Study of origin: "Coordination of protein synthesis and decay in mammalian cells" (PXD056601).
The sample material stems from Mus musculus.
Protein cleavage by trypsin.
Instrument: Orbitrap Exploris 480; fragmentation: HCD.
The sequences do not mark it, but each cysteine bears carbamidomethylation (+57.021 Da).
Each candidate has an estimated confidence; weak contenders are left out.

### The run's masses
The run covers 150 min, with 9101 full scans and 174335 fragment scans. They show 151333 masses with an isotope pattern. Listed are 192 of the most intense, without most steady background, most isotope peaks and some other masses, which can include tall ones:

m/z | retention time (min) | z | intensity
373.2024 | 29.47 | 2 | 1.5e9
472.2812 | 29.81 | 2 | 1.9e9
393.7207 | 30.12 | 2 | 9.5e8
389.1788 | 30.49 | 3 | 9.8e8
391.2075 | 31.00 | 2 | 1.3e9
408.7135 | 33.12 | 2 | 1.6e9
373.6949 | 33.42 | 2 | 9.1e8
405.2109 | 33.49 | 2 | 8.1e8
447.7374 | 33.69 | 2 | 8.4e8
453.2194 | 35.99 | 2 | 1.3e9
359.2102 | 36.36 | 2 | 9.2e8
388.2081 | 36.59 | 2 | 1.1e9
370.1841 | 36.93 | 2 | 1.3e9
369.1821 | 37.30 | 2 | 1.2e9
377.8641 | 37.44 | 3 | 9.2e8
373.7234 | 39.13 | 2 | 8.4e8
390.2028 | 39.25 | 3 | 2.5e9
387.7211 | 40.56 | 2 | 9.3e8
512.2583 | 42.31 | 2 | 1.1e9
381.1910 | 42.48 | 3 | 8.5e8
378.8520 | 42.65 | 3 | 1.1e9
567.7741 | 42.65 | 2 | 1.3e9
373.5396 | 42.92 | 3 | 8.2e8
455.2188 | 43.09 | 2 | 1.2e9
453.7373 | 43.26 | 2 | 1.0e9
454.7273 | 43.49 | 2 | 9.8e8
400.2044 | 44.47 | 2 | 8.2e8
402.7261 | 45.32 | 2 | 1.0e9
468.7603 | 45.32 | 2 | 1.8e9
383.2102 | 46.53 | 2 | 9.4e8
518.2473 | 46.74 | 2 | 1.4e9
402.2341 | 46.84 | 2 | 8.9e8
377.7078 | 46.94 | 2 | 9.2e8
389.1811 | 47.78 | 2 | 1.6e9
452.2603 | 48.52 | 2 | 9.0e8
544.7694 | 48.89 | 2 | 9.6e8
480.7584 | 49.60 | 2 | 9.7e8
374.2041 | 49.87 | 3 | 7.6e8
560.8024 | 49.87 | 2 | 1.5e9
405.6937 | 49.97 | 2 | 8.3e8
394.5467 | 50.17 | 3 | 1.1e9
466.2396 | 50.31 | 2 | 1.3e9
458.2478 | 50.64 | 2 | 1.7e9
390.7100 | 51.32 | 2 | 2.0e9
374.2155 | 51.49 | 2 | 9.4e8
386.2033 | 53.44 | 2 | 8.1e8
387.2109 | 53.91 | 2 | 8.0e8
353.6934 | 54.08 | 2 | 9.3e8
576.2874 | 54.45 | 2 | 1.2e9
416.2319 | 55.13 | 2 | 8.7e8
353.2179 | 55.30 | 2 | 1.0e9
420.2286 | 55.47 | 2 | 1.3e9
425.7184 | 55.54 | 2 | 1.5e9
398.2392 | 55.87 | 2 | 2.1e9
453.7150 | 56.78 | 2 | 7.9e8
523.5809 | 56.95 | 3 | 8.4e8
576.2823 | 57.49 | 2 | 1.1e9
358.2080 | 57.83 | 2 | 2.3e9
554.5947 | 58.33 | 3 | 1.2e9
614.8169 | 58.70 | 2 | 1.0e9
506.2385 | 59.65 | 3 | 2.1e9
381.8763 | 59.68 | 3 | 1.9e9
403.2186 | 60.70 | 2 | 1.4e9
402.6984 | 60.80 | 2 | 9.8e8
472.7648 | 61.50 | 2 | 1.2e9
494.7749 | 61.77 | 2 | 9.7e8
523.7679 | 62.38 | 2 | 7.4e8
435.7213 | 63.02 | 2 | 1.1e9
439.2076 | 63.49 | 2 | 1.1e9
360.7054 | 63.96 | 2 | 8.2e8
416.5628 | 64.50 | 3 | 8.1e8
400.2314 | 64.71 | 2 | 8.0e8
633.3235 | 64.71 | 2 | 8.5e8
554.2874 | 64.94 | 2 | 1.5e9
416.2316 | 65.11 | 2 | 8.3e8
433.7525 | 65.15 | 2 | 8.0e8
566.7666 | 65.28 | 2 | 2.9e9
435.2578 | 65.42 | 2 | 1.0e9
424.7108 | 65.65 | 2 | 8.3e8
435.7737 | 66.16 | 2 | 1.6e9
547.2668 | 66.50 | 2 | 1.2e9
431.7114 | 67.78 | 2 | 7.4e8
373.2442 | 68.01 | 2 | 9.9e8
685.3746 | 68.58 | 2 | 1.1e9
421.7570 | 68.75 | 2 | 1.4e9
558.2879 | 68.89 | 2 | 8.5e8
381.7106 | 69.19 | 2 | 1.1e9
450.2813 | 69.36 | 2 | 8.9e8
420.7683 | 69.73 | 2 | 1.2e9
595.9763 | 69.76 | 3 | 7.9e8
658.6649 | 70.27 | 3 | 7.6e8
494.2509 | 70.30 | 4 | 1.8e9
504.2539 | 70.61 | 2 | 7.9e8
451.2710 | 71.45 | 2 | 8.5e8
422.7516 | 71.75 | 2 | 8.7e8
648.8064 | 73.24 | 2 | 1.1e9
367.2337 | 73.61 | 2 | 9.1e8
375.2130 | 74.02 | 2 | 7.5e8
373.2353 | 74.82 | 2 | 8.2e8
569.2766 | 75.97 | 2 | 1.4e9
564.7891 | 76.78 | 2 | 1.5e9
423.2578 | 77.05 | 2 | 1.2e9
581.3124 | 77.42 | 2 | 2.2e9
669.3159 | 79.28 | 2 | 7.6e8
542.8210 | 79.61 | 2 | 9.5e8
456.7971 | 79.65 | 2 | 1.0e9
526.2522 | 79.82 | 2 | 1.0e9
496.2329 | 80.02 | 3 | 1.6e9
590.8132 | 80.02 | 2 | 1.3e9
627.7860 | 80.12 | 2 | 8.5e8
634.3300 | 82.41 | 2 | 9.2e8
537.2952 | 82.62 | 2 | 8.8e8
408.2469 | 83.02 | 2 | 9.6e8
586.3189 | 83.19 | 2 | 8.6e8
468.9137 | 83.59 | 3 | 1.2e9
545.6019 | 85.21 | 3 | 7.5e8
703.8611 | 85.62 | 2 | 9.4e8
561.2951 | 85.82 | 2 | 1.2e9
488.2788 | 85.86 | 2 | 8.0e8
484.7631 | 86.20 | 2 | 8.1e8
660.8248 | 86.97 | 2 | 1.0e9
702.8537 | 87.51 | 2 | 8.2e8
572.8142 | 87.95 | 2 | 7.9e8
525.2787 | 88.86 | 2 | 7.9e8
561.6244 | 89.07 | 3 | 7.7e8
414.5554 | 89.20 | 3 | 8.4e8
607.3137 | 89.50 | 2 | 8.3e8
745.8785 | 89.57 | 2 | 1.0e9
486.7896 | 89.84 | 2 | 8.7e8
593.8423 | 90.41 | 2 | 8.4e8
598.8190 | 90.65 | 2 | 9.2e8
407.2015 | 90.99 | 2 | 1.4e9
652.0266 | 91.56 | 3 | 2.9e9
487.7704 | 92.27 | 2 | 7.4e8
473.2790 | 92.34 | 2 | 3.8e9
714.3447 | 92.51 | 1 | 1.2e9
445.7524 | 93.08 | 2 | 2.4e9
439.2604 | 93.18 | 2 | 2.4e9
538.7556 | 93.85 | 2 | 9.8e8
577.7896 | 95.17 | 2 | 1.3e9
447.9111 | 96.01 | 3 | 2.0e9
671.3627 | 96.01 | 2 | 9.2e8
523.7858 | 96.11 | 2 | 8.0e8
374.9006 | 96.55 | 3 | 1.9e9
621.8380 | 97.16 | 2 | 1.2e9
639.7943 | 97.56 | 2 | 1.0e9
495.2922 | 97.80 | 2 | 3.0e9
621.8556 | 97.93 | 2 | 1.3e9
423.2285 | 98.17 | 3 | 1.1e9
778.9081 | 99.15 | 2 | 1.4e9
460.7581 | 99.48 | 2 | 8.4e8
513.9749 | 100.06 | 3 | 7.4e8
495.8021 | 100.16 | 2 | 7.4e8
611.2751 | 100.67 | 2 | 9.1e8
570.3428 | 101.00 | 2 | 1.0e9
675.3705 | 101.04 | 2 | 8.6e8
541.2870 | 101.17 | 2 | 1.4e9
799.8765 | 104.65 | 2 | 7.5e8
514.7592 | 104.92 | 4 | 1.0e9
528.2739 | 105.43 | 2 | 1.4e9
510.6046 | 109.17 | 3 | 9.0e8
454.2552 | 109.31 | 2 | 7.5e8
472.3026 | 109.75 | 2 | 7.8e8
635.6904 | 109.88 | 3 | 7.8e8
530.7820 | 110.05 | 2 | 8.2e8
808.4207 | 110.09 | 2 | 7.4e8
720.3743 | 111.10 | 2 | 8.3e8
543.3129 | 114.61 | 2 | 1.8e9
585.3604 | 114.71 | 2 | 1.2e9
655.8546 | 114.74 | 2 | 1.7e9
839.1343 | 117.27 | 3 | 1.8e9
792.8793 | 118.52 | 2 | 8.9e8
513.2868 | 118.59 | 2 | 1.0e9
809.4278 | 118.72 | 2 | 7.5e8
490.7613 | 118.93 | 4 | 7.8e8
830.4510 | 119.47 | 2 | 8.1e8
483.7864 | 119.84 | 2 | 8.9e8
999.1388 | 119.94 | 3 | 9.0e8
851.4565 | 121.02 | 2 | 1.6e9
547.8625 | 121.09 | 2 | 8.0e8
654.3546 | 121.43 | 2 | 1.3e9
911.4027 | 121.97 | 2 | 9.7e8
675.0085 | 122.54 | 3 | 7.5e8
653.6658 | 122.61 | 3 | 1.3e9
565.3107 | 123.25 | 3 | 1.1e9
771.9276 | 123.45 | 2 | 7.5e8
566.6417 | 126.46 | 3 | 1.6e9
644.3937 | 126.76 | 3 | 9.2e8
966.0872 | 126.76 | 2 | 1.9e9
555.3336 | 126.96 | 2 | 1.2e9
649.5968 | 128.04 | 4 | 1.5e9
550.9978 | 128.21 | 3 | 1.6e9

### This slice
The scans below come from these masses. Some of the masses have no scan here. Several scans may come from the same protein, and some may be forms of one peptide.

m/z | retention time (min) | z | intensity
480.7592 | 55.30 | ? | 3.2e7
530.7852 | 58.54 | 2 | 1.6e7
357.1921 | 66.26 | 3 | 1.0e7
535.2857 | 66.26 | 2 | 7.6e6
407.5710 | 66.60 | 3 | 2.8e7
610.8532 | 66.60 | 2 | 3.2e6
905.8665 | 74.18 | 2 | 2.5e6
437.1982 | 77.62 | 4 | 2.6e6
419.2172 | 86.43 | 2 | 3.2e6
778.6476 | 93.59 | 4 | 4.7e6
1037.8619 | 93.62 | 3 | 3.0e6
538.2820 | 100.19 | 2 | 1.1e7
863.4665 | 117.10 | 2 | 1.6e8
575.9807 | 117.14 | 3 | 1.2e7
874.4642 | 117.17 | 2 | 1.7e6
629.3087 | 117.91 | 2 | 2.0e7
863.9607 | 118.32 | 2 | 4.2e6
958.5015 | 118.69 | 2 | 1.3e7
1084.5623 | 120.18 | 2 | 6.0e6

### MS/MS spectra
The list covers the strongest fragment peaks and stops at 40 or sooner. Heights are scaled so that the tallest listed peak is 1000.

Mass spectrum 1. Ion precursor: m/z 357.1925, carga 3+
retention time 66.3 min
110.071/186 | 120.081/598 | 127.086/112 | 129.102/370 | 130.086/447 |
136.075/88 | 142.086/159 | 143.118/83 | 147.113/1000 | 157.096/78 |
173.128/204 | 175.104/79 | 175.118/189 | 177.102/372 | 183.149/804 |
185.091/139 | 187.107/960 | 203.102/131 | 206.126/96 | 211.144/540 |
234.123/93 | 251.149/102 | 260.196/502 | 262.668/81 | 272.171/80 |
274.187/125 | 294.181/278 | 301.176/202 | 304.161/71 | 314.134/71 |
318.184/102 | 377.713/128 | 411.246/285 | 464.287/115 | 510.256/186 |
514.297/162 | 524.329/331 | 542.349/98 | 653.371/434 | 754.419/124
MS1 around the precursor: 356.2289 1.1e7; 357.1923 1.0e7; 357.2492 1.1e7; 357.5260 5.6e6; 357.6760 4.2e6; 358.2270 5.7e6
Peak annotations:
Imm-H: 110.071
y1: 175.118
a2: 187.107
y3(2+): 206.126
y4(2+): 262.668
y2: 274.187
y5-18(2+): 318.184
y6(2+): 377.713
y3: 411.246
y4: 524.329
y5: 653.371
y6: 754.419
Best hit: DVTTELHVR - 0.99
From: AHNAK nucleoprotein 2 (Ahnak2, A0A7N9VR94)

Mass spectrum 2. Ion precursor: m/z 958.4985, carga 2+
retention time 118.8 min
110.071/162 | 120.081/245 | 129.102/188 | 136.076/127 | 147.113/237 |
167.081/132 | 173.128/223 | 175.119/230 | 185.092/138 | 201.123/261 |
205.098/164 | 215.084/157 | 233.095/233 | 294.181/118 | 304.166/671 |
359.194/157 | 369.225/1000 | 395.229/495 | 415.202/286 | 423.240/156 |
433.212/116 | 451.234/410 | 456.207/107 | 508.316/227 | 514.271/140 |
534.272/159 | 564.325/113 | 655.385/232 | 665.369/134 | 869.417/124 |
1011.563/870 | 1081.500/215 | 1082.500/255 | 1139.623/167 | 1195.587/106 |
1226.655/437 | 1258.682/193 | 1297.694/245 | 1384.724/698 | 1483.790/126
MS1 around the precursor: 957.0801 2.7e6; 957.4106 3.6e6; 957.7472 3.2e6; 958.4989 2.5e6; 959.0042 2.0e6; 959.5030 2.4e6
Peak annotations:
Imm-F: 120.081
a2: 173.128
y1: 175.119
b2: 201.123
internal-FG: 205.098
internal-MT-18: 215.084
internal-MT: 233.095
internal-VPP: 294.181
a3: 304.166
internal-TVSA: 359.194
y3: 369.225
b4-18: 415.202
b4: 433.212
b5-18: 514.271
y9: 1011.563
y10: 1139.623
y11: 1226.655
y12: 1297.694
y13: 1384.724
y14: 1483.790
Best hit: SLMTVSASQPFGELVPPR - 0.99
From: AHNAK nucleoprotein 2 (Ahnak2, A0A7N9VR94)

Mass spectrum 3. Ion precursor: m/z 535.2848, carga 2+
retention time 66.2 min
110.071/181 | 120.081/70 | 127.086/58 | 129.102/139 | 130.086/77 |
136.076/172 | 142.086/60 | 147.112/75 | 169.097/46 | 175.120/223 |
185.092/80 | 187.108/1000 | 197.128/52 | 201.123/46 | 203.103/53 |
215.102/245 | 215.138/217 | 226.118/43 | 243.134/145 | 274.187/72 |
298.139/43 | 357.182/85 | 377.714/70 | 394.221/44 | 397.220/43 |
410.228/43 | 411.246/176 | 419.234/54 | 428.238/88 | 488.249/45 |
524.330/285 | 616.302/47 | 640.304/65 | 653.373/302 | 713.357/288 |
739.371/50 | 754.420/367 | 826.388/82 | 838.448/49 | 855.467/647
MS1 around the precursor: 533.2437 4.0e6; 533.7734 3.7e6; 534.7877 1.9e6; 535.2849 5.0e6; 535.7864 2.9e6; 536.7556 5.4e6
Same neutral mass as scan 1, in a different charge state and at about the same time. The peaks in common include scan 1's y1, y2, y3, y4, y5, y6 and y6(2+).
Peak annotations:
Imm-H: 110.071
y1: 175.120
internal-TT-18: 185.092
a2: 187.108
internal-VT: 201.123
internal-TT: 203.103
b2: 215.102
internal-EL-28: 215.138
internal-EL: 243.134
y2: 274.187
b3-18: 298.139
y6(2+): 377.714
y3-17: 394.221
y3: 411.246
y7-18(2+): 419.234
y7(2+): 428.238
y4: 524.330
y5: 653.373
y6: 754.420
y7-17: 838.448
y7: 855.467
Best hit: DVTTELHVR - 0.99
From: AHNAK nucleoprotein 2 (Ahnak2, A0A7N9VR94)

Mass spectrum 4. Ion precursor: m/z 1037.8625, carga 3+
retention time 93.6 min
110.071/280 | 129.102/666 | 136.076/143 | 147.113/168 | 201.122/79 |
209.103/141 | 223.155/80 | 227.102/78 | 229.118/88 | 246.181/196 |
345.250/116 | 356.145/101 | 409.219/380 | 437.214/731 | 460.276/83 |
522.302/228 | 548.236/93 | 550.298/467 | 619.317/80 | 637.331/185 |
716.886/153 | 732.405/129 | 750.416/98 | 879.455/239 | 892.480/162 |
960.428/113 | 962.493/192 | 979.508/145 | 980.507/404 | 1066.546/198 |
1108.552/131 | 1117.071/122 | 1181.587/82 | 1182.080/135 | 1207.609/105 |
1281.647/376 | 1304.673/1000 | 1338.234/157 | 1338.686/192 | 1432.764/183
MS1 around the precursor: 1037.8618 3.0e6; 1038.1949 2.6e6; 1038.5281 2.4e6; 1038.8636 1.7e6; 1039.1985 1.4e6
Peak annotations:
Imm-H: 110.071
y1-18: 129.102
Imm-Y: 136.076
y1: 147.113
a2: 201.122
internal-AH: 209.103
internal-PE: 227.102
b2: 229.118
y2: 246.181
y3: 345.250
internal-PEE: 356.145
a4: 409.219
b4: 437.214
y4: 460.276
a5: 522.302
internal-PTYAD: 548.236
b5: 550.298
b6-18: 619.317
b6: 637.331
y13(2+): 716.886
b7-18: 732.405
b7: 750.416
b8: 879.455
y8: 892.480
b9-18: 962.493
y9: 979.508
b9: 980.507
y20(2+): 1066.546
y10: 1108.552
y21(2+): 1117.071
y22(2+): 1181.587
y22(2+) 13C: 1182.080
y11: 1207.609
y24(2+): 1281.647
y12: 1304.673
y13: 1432.764
Best hit: VEAHISLETPEEGTSVKPVESPTYADVVK - 0.99
From: AHNAK nucleoprotein 2 (Ahnak2, A0A7N9VR94)

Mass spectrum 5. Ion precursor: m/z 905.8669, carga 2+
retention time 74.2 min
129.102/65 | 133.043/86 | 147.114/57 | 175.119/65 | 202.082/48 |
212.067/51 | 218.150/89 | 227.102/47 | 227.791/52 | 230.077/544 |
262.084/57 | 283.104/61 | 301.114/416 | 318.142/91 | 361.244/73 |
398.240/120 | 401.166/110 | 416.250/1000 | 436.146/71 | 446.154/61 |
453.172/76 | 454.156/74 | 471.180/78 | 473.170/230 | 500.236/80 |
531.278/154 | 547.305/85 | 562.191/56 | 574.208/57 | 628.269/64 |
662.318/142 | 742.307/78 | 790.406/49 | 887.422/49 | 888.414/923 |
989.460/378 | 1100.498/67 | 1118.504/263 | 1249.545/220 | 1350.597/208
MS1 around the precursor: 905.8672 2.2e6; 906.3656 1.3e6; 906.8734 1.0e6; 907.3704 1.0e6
Peak annotations:
y1-18: 129.102
Imm-C(cam): 133.043
y1: 147.114
a2: 202.082
b2-18: 212.067
y2: 218.150
internal-PE: 227.102
b2: 230.077
internal-CT: 262.084
b3-18: 283.104
b3: 301.114
y4-18: 398.240
y4: 416.250
internal-PEMD: 473.170
y5: 531.278
b5: 562.191
y6: 662.318
y8: 888.414
y9: 989.460
y10-18: 1100.498
y10: 1118.504
y11: 1249.545
y12: 1350.597
Best hit: DNACTMETPEMDPTAK - 0.99
From: AHNAK nucleoprotein 2 (Ahnak2, A0A7N9VR94)

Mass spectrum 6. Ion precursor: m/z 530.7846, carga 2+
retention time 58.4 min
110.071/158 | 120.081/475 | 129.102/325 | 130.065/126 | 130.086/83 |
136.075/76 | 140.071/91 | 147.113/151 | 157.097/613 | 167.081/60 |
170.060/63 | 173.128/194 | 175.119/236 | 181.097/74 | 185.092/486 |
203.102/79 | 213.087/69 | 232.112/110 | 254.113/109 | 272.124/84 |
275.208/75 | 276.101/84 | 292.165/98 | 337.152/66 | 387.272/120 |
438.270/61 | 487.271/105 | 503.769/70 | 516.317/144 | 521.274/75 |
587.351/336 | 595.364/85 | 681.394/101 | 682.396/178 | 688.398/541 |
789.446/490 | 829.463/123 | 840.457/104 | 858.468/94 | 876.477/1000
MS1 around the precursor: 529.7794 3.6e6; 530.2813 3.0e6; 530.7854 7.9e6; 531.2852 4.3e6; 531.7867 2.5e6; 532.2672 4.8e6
Peak annotations:
a2: 157.097
b2-18: 167.081
y1: 175.119
b2: 185.092
internal-TT: 203.102
b3-18: 254.113
b3: 272.124
y3: 387.272
y9(2+): 487.271
y4: 516.317
y5: 587.351
y6: 688.398
y7: 789.446
y8-18: 858.468
y8: 876.477
Best hit: SPSTTAELVR - 0.99
From: AHNAK nucleoprotein 2 (Ahnak2, A0A7N9VR94)

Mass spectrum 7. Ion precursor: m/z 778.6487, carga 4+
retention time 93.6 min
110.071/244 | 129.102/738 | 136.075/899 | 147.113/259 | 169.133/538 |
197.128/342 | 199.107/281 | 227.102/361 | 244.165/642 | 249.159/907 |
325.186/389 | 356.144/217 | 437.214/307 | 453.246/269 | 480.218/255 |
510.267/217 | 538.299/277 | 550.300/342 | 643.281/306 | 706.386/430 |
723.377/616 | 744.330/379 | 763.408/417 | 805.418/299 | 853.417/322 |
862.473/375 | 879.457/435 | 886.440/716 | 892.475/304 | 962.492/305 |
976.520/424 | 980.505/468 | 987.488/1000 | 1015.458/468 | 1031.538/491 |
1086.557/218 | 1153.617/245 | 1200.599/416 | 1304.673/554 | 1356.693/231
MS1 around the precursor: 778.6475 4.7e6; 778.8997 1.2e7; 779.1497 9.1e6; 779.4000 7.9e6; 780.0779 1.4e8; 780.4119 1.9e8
Same neutral mass as scan 4, in a different charge state and at about the same time. The peaks in common include scan 4's b4, b5, b8, b9, y1, y8 and y12.
Peak annotations:
Imm-H: 110.071
y1-18: 129.102
Imm-Y: 136.075
y1: 147.113
internal-PEE: 356.144
b4: 437.214
b5: 550.300
b8: 879.457
y8: 892.475
b9-18: 962.492
b9: 980.505
b23-18(2+): 1200.599
y12: 1304.673
Best hit: VEAHISLETPEEGTSVKPVESPTYADVVK - 0.90
From: AHNAK nucleoprotein 2 (Ahnak2, A0A7N9VR94)

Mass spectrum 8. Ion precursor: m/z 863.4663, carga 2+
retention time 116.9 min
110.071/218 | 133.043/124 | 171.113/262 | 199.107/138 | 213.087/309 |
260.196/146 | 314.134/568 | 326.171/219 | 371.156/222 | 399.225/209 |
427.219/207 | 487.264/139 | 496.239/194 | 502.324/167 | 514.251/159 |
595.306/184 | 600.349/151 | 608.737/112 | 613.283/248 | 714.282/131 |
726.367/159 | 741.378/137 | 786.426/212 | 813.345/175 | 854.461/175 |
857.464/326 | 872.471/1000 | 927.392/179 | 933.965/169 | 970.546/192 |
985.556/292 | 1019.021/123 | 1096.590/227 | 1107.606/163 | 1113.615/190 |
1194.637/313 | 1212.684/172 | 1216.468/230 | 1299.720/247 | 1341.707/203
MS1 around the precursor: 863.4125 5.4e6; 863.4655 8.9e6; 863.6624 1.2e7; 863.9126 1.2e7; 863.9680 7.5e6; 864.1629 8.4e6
Peak annotations:
a2: 171.113
b2: 199.107
internal-PD: 213.087
y2: 260.196
b3: 314.134
internal-PDL: 326.171
internal-PSAD: 371.156
a4: 399.225
b4: 427.219
b5-18: 496.239
y4: 502.324
b5: 514.251
b6-18: 595.306
internal-PSADLE: 613.283
b7: 741.378
b8: 854.461
y8: 872.471
y9: 985.556
y10-17: 1096.590
y10: 1113.615
y11: 1212.684
y12: 1299.720
Best hit: TPDLSVQLPSADLELK - 0.99
From: AHNAK nucleoprotein 2 (Ahnak2, A0A7N9VR94)
Another precursor seems to contribute: ANEFHDVNCEVVAVSVDSHFSHLAWINTPR, charge 4, m/z 863.41; its peaks: y4 487.264, y5 600.349, b6 714.282, y6 786.426, y7 857.464, b8 927.392, y8 970.546, y9 1107.606, y10 1194.637, b10 1216.468, y11 1341.707

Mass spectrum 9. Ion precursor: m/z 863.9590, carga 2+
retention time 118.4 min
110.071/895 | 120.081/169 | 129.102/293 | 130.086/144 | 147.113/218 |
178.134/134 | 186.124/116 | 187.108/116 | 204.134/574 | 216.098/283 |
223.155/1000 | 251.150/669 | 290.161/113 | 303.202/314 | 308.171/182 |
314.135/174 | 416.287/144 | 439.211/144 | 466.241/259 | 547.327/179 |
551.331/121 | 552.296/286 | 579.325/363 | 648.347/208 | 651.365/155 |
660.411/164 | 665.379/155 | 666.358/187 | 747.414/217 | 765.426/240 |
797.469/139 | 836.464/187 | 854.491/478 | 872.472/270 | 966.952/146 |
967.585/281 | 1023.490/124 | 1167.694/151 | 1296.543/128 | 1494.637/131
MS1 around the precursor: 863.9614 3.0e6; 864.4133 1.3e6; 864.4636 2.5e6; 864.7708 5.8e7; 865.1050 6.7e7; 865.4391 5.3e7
Peak annotations:
y1-18: 129.102
y1-17: 130.086
y1: 147.113
b3: 314.135
y8: 872.472
Best hit: TPDLSVQ[+0.9840]LPSADLELK - 0.30; or TPDLSVQLPSADLELK via the M+1 peak - 0.05; or LTNTAPSHLMDLTKGK - 0.05
From: AHNAK nucleoprotein 2 (Ahnak2, A0A7N9VR94), if the peptide is right

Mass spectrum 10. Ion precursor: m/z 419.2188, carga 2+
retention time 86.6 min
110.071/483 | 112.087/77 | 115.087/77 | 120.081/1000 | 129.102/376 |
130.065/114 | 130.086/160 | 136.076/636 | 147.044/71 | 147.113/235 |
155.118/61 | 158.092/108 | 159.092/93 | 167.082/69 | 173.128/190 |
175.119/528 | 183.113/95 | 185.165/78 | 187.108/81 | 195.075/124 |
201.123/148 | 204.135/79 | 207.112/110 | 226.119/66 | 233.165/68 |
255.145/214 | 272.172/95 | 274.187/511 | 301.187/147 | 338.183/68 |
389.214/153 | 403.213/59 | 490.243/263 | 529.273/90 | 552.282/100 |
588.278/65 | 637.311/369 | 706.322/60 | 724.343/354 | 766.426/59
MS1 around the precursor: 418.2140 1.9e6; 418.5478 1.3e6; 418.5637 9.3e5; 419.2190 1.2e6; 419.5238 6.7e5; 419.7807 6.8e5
Peak annotations:
Imm-R-17: 112.087
Imm-F: 120.081
y1-17: 158.092
a2: 173.128
y1: 175.119
b2-18: 183.113
b2: 201.123
y2-17: 255.145
y2: 272.172
y3: 403.213
y4: 490.243
y5: 637.311
y6: 724.343
Best hit: LSFSMPR - 0.99
From: AHNAK nucleoprotein 2 (Ahnak2, A0A7N9VR94)

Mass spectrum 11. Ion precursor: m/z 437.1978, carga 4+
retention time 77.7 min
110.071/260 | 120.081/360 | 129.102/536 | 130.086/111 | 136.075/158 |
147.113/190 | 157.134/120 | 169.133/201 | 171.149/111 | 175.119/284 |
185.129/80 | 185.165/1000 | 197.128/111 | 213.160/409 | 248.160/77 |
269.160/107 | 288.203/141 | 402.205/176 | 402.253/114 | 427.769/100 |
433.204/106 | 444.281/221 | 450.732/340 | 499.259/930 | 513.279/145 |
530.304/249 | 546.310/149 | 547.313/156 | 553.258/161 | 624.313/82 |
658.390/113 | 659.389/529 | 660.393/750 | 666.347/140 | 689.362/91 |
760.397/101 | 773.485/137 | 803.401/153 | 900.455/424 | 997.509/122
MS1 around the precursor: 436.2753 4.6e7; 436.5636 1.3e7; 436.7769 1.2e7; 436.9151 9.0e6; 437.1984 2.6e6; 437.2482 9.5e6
Peak annotations:
Imm-H: 110.071
Imm-F: 120.081
Imm-Y: 136.075
y1: 175.119
y7(2+): 433.204
Best hit: YPQVDMFDHHDSVR - 0.60
From: AHNAK nucleoprotein 2 (Ahnak2, A0A7N9VR94), if the peptide is right
Another precursor seems to contribute: IVVPPHLGYGEK, charge 3, m/z 436.92; its peaks: y1 147.113, b2 213.160, y5 553.258, y6 666.347, y7 803.401, y8 900.455, y9 997.509

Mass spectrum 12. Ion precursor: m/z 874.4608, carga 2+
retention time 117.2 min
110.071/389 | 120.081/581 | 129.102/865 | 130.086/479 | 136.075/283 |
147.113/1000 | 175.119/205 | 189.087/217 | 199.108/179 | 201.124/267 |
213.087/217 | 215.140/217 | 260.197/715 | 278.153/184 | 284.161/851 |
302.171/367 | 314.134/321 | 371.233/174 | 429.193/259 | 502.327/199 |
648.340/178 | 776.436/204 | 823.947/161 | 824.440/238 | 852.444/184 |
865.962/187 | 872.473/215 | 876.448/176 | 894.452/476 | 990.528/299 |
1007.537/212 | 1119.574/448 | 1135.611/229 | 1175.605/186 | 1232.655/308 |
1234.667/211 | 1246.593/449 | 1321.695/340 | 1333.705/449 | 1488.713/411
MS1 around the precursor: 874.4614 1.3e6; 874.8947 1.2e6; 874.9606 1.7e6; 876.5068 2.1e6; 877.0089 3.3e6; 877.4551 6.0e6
Relative to scan 8, the neutral mass is about 21.99 Da heavier. Shared peaks include scan 8's b2, b3, y2 and y4. Moved by the same mass: that scan's y8 to 894.452, y9 to 1007.537, y10 to 1135.611, y11 to 1234.667, y12 to 1321.695.
Peak annotations:
y1-18: 129.102
y1-17: 130.086
y1: 147.113
b2: 199.108
internal-LS: 201.124
internal-PD: 213.087
y2: 260.197
b3: 314.134
y3-18: 371.233
y4: 502.327
y8-18: 876.448
y8: 894.452
y9: 1007.537
y10: 1135.611
y11: 1234.667
b12: 1246.593
y12: 1321.695
b14: 1488.713
Best hit: TPDLSVQLPSADLELK with a sodium ion in place of a proton (+21.982 Da) (unlocalised) - 0.90
From: AHNAK nucleoprotein 2 (Ahnak2, A0A7N9VR94)

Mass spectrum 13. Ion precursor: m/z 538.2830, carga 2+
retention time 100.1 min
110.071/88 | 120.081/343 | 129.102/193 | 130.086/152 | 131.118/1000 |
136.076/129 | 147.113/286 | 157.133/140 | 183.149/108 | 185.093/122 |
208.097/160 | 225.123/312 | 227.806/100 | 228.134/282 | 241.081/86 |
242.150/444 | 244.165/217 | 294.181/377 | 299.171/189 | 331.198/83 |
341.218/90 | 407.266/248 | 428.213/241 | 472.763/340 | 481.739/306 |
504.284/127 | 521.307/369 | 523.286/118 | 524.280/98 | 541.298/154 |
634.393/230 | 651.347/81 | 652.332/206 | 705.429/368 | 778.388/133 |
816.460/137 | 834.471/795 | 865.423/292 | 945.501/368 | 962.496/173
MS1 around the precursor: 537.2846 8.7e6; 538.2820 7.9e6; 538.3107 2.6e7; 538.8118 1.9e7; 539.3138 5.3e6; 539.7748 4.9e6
Peak annotations:
Imm-F: 120.081
y1-18: 129.102
y1-17: 130.086
y1: 147.113
a2: 183.149
y2: 244.165
y3: 331.198
y8(2+): 481.739
y6: 778.388
y7: 865.423
Best hit: LPSFNWSPK - 0.99
From: AHNAK nucleoprotein 2 (Ahnak2, A0A7N9VR94)
Another precursor seems to contribute: LQEALNLFK, charge 2, m/z 538.31; its peaks: b2 242.150, y2 294.181, y3 407.266, y4 521.307, y5 634.393, y6 705.429, y7 834.471

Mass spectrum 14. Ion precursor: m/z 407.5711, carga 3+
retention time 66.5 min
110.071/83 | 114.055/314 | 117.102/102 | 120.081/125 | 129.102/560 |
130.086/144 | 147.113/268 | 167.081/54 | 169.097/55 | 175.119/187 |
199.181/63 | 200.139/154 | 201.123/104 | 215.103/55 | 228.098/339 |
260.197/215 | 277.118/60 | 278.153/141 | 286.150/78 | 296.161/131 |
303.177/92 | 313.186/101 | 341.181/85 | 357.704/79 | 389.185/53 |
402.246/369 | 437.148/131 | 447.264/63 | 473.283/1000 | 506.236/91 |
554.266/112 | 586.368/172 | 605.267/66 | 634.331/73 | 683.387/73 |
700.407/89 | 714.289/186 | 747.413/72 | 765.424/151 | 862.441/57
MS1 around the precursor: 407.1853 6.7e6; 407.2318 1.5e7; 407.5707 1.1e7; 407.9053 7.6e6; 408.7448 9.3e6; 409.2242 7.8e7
Peak annotations:
Imm-H: 110.071
y1-18: 129.102
y1-17: 130.086
y1: 147.113
b2: 215.103
y2: 260.197
y8(2+): 447.264
b7: 747.413
y7: 765.424
Best hit: VDLKGPHVDLK - 0.99
From: AHNAK nucleoprotein 2 (Ahnak2, A0A7N9VR94)

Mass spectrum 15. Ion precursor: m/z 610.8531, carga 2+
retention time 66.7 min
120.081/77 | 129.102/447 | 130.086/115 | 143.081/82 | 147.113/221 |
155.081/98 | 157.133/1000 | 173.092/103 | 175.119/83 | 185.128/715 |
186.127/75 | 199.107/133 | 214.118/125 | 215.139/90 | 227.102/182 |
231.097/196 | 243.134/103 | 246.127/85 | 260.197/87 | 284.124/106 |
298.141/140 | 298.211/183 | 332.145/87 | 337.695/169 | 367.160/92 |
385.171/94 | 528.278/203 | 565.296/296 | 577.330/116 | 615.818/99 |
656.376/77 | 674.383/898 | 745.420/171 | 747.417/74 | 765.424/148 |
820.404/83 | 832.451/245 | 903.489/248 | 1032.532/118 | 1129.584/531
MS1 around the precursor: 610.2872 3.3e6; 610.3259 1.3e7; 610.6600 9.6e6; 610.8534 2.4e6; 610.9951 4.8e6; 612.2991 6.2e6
Same neutral mass as scan 14, in a different charge state and at about the same time. The peaks in common include scan 14's b7, y1, y2 and y7.
Peak annotations:
y1-18: 129.102
y1-17: 130.086
y1: 147.113
y2: 260.197
b7: 747.417
y7: 765.424
Best hit: VDLKGPHVDLK - 0.90
From: AHNAK nucleoprotein 2 (Ahnak2, A0A7N9VR94)
Another precursor seems to contribute: ALLATETPEASAPGTSGKK, charge 3, m/z 610.33; its peaks: b2 185.128, b3 298.211, y6 577.330, y7 674.383, y8 745.420, y9 832.451, y10 903.489, y11 1032.532, y12 1129.584

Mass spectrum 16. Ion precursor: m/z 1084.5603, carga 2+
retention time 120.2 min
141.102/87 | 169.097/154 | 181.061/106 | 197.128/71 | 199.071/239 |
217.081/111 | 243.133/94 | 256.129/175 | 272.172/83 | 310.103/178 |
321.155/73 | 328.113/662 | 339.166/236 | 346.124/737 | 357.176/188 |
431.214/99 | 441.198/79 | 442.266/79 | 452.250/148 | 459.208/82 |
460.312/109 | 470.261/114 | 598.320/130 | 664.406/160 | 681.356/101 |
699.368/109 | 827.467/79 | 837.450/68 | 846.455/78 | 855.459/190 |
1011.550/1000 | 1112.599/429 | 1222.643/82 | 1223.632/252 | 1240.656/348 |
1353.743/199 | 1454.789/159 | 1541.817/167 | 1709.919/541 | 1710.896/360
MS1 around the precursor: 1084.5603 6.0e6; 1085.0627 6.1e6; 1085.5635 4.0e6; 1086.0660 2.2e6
Peak annotations:
internal-PA-28: 141.102
internal-PA: 169.097
b2-18: 199.071
b2: 217.081
internal-EI: 243.133
internal-PAS: 256.129
b3-18: 328.113
b3: 346.124
internal-PAST: 357.176
a4: 431.214
b4-18: 441.198
b4: 459.208
y4: 460.312
internal-PASTI: 470.261
internal-PASTIQ: 598.320
y6: 664.406
y7: 827.467
y16-18(2+): 846.455
y16(2+): 855.459
y9: 1011.550
y10: 1112.599
y11-18: 1222.643
y11-17: 1223.632
y11: 1240.656
y12: 1353.743
y13: 1454.789
y14: 1541.817
y16: 1709.919
Best hit: ESEIPASTIQTPSYGFSLLK - 0.99
From: AHNAK nucleoprotein 2 (Ahnak2, A0A7N9VR94)

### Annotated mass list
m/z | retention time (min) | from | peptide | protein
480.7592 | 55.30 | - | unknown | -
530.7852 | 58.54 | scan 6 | SPSTTAELVR | Ahnak2
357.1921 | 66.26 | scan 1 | DVTTELHVR | Ahnak2
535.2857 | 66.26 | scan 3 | DVTTELHVR | Ahnak2
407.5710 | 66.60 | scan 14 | VDLKGPHVDLK | Ahnak2
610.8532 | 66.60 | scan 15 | VDLKGPHVDLK | Ahnak2
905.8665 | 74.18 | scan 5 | DNACTMETPEMDPTAK | Ahnak2
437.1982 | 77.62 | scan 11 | YPQVDMFDHHDSVR (uncertain) | Ahnak2, if the peptide is right
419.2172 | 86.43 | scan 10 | LSFSMPR | Ahnak2
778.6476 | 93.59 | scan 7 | VEAHISLETPEEGTSVKPVESPTYADVVK | Ahnak2
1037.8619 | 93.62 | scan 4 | VEAHISLETPEEGTSVKPVESPTYADVVK | Ahnak2
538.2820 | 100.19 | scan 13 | LPSFNWSPK | Ahnak2
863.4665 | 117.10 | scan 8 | TPDLSVQLPSADLELK | Ahnak2
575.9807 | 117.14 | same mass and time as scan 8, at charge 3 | TPDLSVQLPSADLELK | Ahnak2
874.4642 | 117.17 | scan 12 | TPDLSVQLPSADLELK and a sodium ion in place of a proton (+21.982 Da), position not fixed by the fragments | Ahnak2
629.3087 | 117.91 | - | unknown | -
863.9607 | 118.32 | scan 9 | TPDLSVQ[+0.9840]LPSADLELK (only a guess) | Ahnak2, if the peptide is right
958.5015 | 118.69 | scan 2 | SLMTVSASQPFGELVPPR | Ahnak2
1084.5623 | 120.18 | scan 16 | ESEIPASTIQTPSYGFSLLK | Ahnak2

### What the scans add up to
- Scans 1, 2, 3, 4, 5, 6, 7, 8, 10, 12, 13, 14, 15 and 16: 10 peptides of AHNAK nucleoprotein 2 (Ahnak2, A0A7N9VR94). These scans cover residues 540-555, 603-613, 2700-2708, 2765-2771, 2823-2841, 2861-2878, 2891-2906, 2976-3004 and 3231-3250 of its 3501 residues. Scans 9 and 11 may belong here too.